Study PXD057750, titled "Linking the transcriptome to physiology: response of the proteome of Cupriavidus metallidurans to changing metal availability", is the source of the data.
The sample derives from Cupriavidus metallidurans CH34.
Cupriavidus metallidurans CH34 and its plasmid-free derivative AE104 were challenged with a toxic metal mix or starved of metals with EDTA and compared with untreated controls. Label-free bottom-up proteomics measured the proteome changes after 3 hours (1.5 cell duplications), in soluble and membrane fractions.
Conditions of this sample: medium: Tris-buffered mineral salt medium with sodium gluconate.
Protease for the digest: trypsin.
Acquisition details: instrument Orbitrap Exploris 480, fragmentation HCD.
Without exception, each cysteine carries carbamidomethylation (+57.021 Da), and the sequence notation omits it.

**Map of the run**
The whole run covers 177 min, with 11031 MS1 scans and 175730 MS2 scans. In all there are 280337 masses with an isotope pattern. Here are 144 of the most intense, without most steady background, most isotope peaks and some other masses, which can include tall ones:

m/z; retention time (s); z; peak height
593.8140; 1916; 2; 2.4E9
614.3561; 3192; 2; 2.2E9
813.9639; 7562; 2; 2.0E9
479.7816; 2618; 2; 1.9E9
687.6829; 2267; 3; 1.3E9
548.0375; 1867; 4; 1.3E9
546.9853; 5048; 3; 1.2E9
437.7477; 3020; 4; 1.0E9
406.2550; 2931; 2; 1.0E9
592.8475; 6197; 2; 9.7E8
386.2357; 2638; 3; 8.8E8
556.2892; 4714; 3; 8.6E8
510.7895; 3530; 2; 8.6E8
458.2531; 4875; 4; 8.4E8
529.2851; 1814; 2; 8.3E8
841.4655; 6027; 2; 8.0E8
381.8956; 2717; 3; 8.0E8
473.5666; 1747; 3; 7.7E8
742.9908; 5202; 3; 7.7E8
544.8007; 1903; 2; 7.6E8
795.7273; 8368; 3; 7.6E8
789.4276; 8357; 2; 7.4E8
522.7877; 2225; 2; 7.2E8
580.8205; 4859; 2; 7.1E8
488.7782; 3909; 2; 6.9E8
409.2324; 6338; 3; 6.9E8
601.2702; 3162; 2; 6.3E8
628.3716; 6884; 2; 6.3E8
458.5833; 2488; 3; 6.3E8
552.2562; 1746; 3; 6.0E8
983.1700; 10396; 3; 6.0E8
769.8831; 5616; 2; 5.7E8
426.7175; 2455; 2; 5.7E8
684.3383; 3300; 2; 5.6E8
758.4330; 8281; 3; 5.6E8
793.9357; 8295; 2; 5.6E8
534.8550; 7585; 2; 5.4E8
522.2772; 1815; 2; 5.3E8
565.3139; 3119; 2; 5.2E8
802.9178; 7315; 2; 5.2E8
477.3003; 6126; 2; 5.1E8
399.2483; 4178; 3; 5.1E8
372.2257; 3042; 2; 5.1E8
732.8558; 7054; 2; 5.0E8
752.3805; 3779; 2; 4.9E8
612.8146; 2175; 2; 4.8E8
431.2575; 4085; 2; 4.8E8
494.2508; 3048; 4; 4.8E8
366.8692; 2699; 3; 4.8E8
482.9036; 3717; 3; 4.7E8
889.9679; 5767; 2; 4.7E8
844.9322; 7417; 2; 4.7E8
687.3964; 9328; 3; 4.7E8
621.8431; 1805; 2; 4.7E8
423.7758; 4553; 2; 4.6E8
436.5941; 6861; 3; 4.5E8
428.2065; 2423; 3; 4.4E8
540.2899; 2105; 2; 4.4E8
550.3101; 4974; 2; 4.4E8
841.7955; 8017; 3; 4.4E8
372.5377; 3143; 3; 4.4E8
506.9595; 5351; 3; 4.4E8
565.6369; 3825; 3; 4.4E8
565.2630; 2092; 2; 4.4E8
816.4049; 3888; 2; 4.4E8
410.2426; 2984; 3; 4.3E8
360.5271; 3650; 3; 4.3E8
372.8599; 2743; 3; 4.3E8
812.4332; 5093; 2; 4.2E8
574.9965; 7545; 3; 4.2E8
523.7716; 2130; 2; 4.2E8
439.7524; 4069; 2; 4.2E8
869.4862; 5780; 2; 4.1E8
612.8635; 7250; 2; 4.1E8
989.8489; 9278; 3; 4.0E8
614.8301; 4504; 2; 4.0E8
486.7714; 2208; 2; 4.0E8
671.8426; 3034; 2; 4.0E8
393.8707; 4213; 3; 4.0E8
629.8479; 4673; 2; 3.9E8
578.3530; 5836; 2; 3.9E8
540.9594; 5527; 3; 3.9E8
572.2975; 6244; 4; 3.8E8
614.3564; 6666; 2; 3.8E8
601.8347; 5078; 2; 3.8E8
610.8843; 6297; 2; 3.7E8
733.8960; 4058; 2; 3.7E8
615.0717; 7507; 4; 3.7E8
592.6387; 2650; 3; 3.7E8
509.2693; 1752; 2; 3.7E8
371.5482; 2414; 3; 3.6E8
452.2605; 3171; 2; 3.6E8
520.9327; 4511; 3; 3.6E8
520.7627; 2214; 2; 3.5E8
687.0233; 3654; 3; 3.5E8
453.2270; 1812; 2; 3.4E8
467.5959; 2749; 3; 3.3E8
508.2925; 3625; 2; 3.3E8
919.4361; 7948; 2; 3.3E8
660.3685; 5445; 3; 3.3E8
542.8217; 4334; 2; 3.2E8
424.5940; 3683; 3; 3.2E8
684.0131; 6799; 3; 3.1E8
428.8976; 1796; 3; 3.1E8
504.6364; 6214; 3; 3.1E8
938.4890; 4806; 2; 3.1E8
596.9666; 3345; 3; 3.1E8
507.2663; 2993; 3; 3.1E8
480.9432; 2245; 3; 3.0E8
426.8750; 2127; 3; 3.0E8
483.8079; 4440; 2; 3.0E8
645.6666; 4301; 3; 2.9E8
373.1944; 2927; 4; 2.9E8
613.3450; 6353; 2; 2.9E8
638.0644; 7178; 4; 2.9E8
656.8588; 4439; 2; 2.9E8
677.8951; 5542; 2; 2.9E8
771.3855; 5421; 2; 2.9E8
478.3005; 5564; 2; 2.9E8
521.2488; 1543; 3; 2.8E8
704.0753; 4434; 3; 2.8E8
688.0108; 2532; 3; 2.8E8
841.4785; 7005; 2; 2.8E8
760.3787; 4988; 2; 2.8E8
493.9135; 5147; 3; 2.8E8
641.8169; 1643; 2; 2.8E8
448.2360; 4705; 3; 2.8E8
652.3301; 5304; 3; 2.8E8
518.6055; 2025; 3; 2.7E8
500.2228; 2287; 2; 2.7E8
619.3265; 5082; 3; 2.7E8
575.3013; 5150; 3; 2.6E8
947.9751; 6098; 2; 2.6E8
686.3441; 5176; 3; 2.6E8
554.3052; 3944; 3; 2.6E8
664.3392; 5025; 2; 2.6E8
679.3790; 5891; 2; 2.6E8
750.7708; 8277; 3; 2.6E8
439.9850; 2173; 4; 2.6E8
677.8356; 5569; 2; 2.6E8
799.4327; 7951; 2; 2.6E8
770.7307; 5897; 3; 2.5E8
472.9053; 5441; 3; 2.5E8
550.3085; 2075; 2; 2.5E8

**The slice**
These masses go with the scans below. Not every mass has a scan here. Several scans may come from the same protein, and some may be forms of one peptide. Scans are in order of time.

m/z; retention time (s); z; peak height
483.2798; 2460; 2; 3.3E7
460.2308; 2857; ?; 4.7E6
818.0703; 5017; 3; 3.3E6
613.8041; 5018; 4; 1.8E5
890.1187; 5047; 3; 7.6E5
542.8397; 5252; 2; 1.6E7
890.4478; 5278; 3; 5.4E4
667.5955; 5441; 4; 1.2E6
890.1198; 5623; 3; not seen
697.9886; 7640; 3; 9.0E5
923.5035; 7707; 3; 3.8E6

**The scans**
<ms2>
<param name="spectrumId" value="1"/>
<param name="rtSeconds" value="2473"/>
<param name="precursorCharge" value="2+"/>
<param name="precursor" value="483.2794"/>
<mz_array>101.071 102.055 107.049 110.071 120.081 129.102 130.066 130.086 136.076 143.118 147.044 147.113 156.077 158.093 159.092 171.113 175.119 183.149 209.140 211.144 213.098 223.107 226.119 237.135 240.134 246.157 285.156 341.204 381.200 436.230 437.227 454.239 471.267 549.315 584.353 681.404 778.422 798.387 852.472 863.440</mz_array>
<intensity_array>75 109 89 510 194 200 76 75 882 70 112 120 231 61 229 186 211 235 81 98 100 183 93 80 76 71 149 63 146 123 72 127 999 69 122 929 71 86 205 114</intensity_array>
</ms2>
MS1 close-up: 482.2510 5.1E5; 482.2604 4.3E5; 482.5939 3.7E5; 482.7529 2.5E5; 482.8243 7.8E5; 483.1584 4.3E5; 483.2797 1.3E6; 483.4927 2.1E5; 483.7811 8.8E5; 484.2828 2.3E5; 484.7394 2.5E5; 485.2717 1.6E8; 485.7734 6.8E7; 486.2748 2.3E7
First choice: LGNPLPQAR (99%)
Identified fragments: 175.119 y1 | 246.157 y2 | 471.267 y4 | 584.353 y5 | 681.404 y6 | 341.204 y6++ | 852.472 y8 | 171.113 b2 | 285.156 b3 | 158.093 y1-NH3 | 454.239 y4-NH3 | 778.422 y7-NH3 | 143.118 a2 | 183.149 int. PL-CO | 211.144 int. PL | 226.119 int. PQ | 101.071 Q immonium

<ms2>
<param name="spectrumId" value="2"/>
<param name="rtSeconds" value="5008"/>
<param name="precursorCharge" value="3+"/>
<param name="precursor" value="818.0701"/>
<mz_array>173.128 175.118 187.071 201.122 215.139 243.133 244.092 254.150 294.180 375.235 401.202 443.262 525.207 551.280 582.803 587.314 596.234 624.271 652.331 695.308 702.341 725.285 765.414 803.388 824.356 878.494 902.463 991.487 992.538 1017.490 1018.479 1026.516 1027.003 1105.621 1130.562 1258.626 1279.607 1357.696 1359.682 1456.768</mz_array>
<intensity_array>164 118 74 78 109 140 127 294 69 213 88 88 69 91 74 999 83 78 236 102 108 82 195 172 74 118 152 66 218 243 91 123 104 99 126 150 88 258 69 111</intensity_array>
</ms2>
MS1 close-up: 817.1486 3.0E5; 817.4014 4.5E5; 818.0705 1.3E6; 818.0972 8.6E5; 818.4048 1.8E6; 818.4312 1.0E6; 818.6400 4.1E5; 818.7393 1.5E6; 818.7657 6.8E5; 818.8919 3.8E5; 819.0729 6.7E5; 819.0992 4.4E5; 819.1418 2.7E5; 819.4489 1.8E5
First choice: ASIEADGGSAHVVQLDVTDPDSIR (99%)
Identified fragments: 175.118 y1 | 375.235 y3 | 587.314 y5 | 702.341 y6 | 803.388 y7 | 902.463 y8 | 1017.490 y9 | 1130.562 y10 | 1258.626 y11 | 1357.696 y12 | 1456.768 y13 | 401.202 b4 | 254.150 b3-H2O | 173.128 int. SI-CO | 187.071 int. AD | 201.122 int. SI | 215.139 int. IE-CO | 243.133 int. IE | 244.092 int. ADG

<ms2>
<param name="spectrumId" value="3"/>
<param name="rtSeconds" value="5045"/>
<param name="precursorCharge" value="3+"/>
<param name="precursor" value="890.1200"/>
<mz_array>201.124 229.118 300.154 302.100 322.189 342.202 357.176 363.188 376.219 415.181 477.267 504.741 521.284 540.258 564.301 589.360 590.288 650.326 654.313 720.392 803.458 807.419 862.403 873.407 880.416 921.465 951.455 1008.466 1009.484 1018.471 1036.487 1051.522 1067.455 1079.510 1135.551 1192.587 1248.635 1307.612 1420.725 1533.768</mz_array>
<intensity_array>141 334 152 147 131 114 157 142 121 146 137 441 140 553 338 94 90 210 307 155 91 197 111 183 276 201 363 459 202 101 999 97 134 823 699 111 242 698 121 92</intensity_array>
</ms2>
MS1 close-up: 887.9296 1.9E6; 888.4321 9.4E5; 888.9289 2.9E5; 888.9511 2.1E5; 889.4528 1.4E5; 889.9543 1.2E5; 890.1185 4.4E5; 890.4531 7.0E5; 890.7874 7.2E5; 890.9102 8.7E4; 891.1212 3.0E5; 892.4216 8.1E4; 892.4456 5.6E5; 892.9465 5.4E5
First choice: AAVAHAETEAGAIDILVN(deam)NSGVSTTQK (95%)
Identified fragments: 376.219 y3 | 477.267 y4 | 564.301 y5 | 720.392 y7 | 807.419 y8 | 921.465 y9 | 1036.487 y10 | 1135.551 y11 | 1248.635 y12 | 521.284 b6 | 650.326 b7 | 880.416 b9 | 951.455 b10 | 1008.466 b11 | 504.741 b11++ | 1079.510 b12 | 540.258 b12++ | 1192.587 b13 | 1307.612 b14 | 654.313 b14++ | 1420.725 b15 | 1533.768 b16 | 1018.471 y10-H2O | 862.403 b9-H2O | 1051.522 a12 | 201.124 int. ID-CO | 229.118 int. ID | 300.154 int. AID | 342.202 int. IDI | 357.176 int. GAID

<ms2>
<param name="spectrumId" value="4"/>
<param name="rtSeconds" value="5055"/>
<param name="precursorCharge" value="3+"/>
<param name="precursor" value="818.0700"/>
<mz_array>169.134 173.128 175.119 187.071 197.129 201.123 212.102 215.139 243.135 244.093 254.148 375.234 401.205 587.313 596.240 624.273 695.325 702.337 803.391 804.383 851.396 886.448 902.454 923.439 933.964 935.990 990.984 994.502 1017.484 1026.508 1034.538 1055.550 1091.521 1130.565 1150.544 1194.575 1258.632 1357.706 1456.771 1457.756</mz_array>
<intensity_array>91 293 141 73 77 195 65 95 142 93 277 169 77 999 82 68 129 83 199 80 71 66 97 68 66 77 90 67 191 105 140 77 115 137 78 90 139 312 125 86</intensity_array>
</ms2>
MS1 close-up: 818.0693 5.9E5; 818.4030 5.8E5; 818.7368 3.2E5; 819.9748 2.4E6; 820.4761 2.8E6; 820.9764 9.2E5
The same precursor as scan 2. Shared peaks include scan 2's y6, y7, y8, y9, y10, y11, y12 and y13.
First choice: ASIEADGGSAHVVQLDVTDPDSIR (99%)
Identified fragments: 175.119 y1 | 375.234 y3 | 587.313 y5 | 702.337 y6 | 803.391 y7 | 902.454 y8 | 1017.484 y9 | 1130.565 y10 | 1258.632 y11 | 1357.706 y12 | 1456.771 y13 | 990.984 y19++ | 1026.508 y20++ | 401.205 b4 | 1194.575 b13 | 254.148 b3-H2O | 173.128 int. SI-CO | 187.071 int. AD | 201.123 int. SI | 215.139 int. IE-CO | 243.135 int. IE | 244.093 int. ADG

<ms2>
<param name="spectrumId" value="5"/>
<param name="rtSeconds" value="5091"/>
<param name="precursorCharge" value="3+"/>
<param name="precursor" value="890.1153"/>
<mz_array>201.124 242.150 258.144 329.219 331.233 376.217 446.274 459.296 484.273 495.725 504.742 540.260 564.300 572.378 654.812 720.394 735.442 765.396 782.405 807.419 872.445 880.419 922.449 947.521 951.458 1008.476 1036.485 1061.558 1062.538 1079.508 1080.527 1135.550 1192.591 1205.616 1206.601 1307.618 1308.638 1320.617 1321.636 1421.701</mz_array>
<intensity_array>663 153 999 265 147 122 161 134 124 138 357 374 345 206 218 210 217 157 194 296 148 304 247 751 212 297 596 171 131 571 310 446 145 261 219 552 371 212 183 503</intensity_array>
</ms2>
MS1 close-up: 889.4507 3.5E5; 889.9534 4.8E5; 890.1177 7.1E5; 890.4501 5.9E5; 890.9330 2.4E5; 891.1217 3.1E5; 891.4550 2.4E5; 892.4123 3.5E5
The same precursor as scan 3. A modification may sit on another residue here, which would move the fragments between the two sites. Recurring here: scan 3's b13, b14, y3, y5, y7, y8, y10 and y11.
First choice: AAVAHAETEAGAIDILVNN(deam)SGVSTTQK (95%)
Identified fragments: 376.217 y3 | 564.300 y5 | 720.394 y7 | 807.419 y8 | 922.449 y9 | 1036.485 y10 | 1135.550 y11 | 242.150 b3 | 880.419 b9 | 951.458 b10 | 1008.476 b11 | 504.742 b11++ | 1079.508 b12 | 540.260 b12++ | 1192.591 b13 | 1307.618 b14 | 258.144 y2-NH3

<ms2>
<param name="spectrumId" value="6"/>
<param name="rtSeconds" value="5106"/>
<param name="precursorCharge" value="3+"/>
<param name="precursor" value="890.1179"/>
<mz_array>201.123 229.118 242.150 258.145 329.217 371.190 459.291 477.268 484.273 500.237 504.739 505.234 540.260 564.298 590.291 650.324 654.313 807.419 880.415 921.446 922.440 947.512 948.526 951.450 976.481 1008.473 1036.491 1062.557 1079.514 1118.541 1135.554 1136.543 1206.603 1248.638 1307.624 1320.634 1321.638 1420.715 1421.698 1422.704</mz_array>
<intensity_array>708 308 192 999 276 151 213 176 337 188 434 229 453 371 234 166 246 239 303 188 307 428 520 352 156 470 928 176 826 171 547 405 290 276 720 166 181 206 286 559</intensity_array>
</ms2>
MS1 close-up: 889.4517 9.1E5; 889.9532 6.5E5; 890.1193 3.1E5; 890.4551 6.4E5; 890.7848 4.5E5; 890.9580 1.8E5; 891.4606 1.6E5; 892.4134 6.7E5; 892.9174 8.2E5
The same precursor as scan 3. A modification may sit on another residue here, which would move the fragments between the two sites. The peaks in common include scan 3's b14++, b15, y4, y5, y8, y10, y11 and y12.
First choice: AAVAHAETEAGAIDILVNN(deam)SGVSTTQK (95%)
Identified fragments: 477.268 y4 | 564.298 y5 | 807.419 y8 | 922.440 y9 | 1036.491 y10 | 1135.554 y11 | 1248.638 y12 | 242.150 b3 | 650.324 b7 | 880.415 b9 | 951.450 b10 | 1008.473 b11 | 504.739 b11++ | 1079.514 b12 | 540.260 b12++ | 1307.624 b14 | 654.313 b14++ | 1420.715 b15 | 258.145 y2-NH3 | 1118.541 y11-NH3 | 201.123 int. ID-CO | 229.118 int. ID

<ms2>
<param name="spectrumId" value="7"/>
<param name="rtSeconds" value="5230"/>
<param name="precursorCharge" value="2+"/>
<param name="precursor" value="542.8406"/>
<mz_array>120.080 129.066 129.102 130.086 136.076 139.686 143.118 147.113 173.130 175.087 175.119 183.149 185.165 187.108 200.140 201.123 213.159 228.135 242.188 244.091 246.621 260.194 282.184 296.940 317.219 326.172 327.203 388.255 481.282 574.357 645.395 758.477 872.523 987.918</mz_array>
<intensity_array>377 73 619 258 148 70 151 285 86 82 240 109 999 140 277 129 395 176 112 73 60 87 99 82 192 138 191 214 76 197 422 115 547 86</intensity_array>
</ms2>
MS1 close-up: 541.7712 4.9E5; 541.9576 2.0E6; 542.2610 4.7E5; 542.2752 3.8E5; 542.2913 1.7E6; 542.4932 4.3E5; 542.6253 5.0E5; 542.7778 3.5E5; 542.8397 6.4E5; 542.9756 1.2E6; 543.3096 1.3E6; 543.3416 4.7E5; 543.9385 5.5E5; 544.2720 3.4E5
First choice: IVNIASVAGLK (99%)
Identified fragments: 147.113 y1 | 260.194 y2 | 317.219 y3 | 388.255 y4 | 574.357 y6 | 645.395 y7 | 758.477 y8 | 872.523 y9 | 213.159 b2 | 327.203 b3 | 129.102 y1-H2O | 130.086 y1-NH3 | 242.188 y2-H2O | 185.165 a2 | 129.066 int. AG | 187.108 int. SV | 200.140 int. NI-CO | 228.135 int. NI

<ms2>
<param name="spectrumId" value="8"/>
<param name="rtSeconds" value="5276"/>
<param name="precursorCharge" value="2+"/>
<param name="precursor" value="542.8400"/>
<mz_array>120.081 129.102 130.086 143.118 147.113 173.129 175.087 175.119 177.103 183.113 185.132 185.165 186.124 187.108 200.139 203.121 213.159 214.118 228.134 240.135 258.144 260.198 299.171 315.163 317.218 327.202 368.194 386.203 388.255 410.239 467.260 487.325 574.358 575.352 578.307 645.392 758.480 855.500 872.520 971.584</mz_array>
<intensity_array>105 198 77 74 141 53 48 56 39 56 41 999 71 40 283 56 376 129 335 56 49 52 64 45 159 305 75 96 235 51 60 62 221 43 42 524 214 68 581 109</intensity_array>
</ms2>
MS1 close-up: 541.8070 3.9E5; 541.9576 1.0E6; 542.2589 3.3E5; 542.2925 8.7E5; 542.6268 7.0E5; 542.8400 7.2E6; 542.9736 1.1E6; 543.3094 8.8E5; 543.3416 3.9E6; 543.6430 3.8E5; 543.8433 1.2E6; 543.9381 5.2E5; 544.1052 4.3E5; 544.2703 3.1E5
The same precursor as scan 7. The peaks in common include scan 7's y1, y2, y3, y4, y6, y7, y8 and y9.
First choice: IVNIASVAGLK (99%)
Identified fragments: 147.113 y1 | 260.198 y2 | 317.218 y3 | 388.255 y4 | 487.325 y5 | 574.358 y6 | 645.392 y7 | 758.480 y8 | 872.520 y9 | 971.584 y10 | 213.159 b2 | 327.202 b3 | 129.102 y1-H2O | 130.086 y1-NH3 | 855.500 y9-NH3 | 185.165 a2 | 186.124 int. VN-CO | 187.108 int. SV | 200.139 int. NI-CO | 214.118 int. VN | 228.134 int. NI | 240.135 int. ASV-H2O | 258.144 int. ASV | 299.171 int. NIA | 386.203 int. NIAS

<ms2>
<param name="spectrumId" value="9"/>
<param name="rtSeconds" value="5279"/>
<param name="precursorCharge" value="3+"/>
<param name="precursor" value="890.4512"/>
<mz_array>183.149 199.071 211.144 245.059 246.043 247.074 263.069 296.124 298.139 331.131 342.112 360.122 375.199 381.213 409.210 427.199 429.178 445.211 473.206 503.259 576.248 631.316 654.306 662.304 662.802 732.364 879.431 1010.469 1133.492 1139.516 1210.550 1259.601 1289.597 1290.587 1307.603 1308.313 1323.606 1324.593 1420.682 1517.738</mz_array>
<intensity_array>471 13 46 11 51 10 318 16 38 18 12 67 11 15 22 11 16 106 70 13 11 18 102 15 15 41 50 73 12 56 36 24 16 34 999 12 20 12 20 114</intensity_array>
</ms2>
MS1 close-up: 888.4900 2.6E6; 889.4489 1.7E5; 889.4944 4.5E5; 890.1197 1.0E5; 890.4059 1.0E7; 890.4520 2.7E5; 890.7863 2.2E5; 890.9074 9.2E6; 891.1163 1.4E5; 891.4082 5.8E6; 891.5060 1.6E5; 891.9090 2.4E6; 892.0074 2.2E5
First choice: QMVWHAASLKDAGRPCLKEAAMAK (20%) or GSAQAMLDEVHAGEVDILVGTQMVAK (15%) or AAVAHAETEAGAIDILVNN(deam)SGVSTTQK as its M+1 isotope (5%) or AAVAHAETEAGAIDILVN(deam)NSGVSTTQK as its M+1 isotope (5%) or other (55%)
Identified fragments (best match): 1517.738 y14

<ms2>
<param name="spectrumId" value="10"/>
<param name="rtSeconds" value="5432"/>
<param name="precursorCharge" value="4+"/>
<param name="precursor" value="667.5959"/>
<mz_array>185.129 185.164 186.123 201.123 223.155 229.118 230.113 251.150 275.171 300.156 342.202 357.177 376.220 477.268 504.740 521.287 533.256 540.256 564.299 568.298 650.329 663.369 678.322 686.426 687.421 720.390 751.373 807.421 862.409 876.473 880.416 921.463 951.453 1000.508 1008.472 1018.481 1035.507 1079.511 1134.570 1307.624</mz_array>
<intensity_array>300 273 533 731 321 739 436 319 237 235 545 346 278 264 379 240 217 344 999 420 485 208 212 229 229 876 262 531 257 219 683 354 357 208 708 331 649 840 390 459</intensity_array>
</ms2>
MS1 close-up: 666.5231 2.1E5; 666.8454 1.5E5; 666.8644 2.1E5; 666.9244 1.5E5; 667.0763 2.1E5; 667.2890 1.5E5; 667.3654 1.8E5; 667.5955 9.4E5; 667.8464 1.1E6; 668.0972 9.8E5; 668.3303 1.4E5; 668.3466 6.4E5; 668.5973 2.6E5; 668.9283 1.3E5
Compared with scan 5, this peptide measures about 0.97 Da lighter. The peaks in common include that scan's b11++, b12, b12++, b14, y3, y5, y7 and y8. Moved by the same mass: that scan's y9 to 921.463, y10 to 1035.507, y11 to 1134.570.
First choice: AAVAHAETEAGAIDILVNNSGVSTTQK (99%)
Identified fragments: 275.171 y2 | 376.220 y3 | 477.268 y4 | 564.299 y5 | 663.369 y6 | 720.390 y7 | 807.421 y8 | 921.463 y9 | 1035.507 y10 | 1134.570 y11 | 521.287 b6 | 650.329 b7 | 751.373 b8 | 880.416 b9 | 951.453 b10 | 1008.472 b11 | 504.740 b11++ | 1079.511 b12 | 540.256 b12++ | 1307.624 b14 | 1018.481 y10-NH3 | 1000.508 y20-H2O++ | 862.409 b9-H2O | 185.129 int. AI | 201.123 int. ID-CO | 229.118 int. ID | 230.113 int. TQ | 300.156 int. AID | 342.202 int. IDI | 357.177 int. GAID

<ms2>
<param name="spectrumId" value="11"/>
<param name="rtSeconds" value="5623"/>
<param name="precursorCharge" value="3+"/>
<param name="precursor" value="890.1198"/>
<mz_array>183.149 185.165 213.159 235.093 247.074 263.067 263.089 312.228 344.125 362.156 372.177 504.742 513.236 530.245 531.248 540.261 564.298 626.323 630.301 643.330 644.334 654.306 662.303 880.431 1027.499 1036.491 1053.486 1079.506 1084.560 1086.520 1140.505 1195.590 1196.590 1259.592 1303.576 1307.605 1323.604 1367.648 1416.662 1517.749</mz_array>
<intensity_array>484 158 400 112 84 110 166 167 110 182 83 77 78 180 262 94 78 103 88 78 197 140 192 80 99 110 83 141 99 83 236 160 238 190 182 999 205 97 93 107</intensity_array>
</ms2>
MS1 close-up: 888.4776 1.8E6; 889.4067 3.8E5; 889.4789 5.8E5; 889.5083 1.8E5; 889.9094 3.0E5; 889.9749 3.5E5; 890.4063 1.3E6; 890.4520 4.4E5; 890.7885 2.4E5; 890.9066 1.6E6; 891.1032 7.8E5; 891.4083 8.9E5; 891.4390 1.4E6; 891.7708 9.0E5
First choice: AAVAHAETEAGAIDILVN(deam)NSGVSTTQK (25%) or AAVAHAETEAGAIDILVNN(deam)SGVSTTQK (25%) or other (50%)
The peaks do not settle the modification site.
Identified fragments (best match): 564.298 y5 | 1036.491 y10 | 880.431 b9 | 504.742 b11++ | 1079.506 b12 | 540.261 b12++ | 1307.605 b14 | 654.306 b14++ | 531.248 b12-H2O++

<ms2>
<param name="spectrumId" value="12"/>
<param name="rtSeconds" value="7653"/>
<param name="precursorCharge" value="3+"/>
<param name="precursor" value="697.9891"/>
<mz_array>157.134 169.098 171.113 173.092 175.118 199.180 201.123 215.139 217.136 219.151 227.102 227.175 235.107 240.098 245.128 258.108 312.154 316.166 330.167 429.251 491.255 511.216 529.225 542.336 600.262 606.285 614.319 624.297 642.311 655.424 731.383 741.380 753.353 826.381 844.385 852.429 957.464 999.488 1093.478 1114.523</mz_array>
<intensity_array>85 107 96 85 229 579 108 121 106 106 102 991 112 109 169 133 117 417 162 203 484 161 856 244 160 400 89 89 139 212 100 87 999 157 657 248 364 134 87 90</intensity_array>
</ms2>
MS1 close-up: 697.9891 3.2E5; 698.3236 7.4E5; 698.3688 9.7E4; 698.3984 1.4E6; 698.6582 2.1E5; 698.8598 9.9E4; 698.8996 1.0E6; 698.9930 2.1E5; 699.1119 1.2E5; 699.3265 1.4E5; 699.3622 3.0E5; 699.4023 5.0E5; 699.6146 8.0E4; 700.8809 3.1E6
First choice: LTDVTADDFDFVFDTNTR (99%)
Identified fragments: 175.118 y1 | 491.255 y4 | 606.285 y5 | 753.353 y6 | 852.429 y7 | 999.488 y8 | 1114.523 y9 | 215.139 b2 | 330.167 b3 | 1093.478 b10 | 312.154 b3-H2O

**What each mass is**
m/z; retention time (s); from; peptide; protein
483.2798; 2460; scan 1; LGNPLPQAR; Short-chain dehydrogenase/reductase SDR (Q1LP93)
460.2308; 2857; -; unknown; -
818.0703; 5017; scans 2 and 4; ASIEADGGSAHVVQLDVTDPDSIR; Short-chain dehydrogenase/reductase SDR (Q1LP93)
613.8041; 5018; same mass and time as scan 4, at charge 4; ASIEADGGSAHVVQLDVTDPDSIR; Short-chain dehydrogenase/reductase SDR (Q1LP93)
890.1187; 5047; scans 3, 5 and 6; AAVAHAETEAGAIDILVN(deam)NSGVSTTQK; Short-chain dehydrogenase/reductase SDR (Q1LP93)
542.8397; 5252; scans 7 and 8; IVNIASVAGLK; Short-chain dehydrogenase/reductase SDR (Q1LP93)
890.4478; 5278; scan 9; QMVWHAASLKDAGRPCLKEAAMAK (only a guess); -
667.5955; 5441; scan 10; AAVAHAETEAGAIDILVNNSGVSTTQK; Short-chain dehydrogenase/reductase SDR (Q1LP93)
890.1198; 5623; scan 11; AAVAHAETEAGAIDILVN(deam)NSGVSTTQK (only a guess); Short-chain dehydrogenase/reductase SDR (Q1LP93), if the peptide is right
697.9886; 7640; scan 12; LTDVTADDFDFVFDTNTR; Short-chain dehydrogenase/reductase SDR (Q1LP93)
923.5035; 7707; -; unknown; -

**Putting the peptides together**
- Scans 1, 2, 3, 4, 5, 6, 7, 8, 10 and 12: 5 peptides of Short-chain dehydrogenase/reductase SDR (Rmet_1147, Q1LP93). These scans cover residues 51-119 and 142-161 of its 261 residues. Scan 11 may belong here too.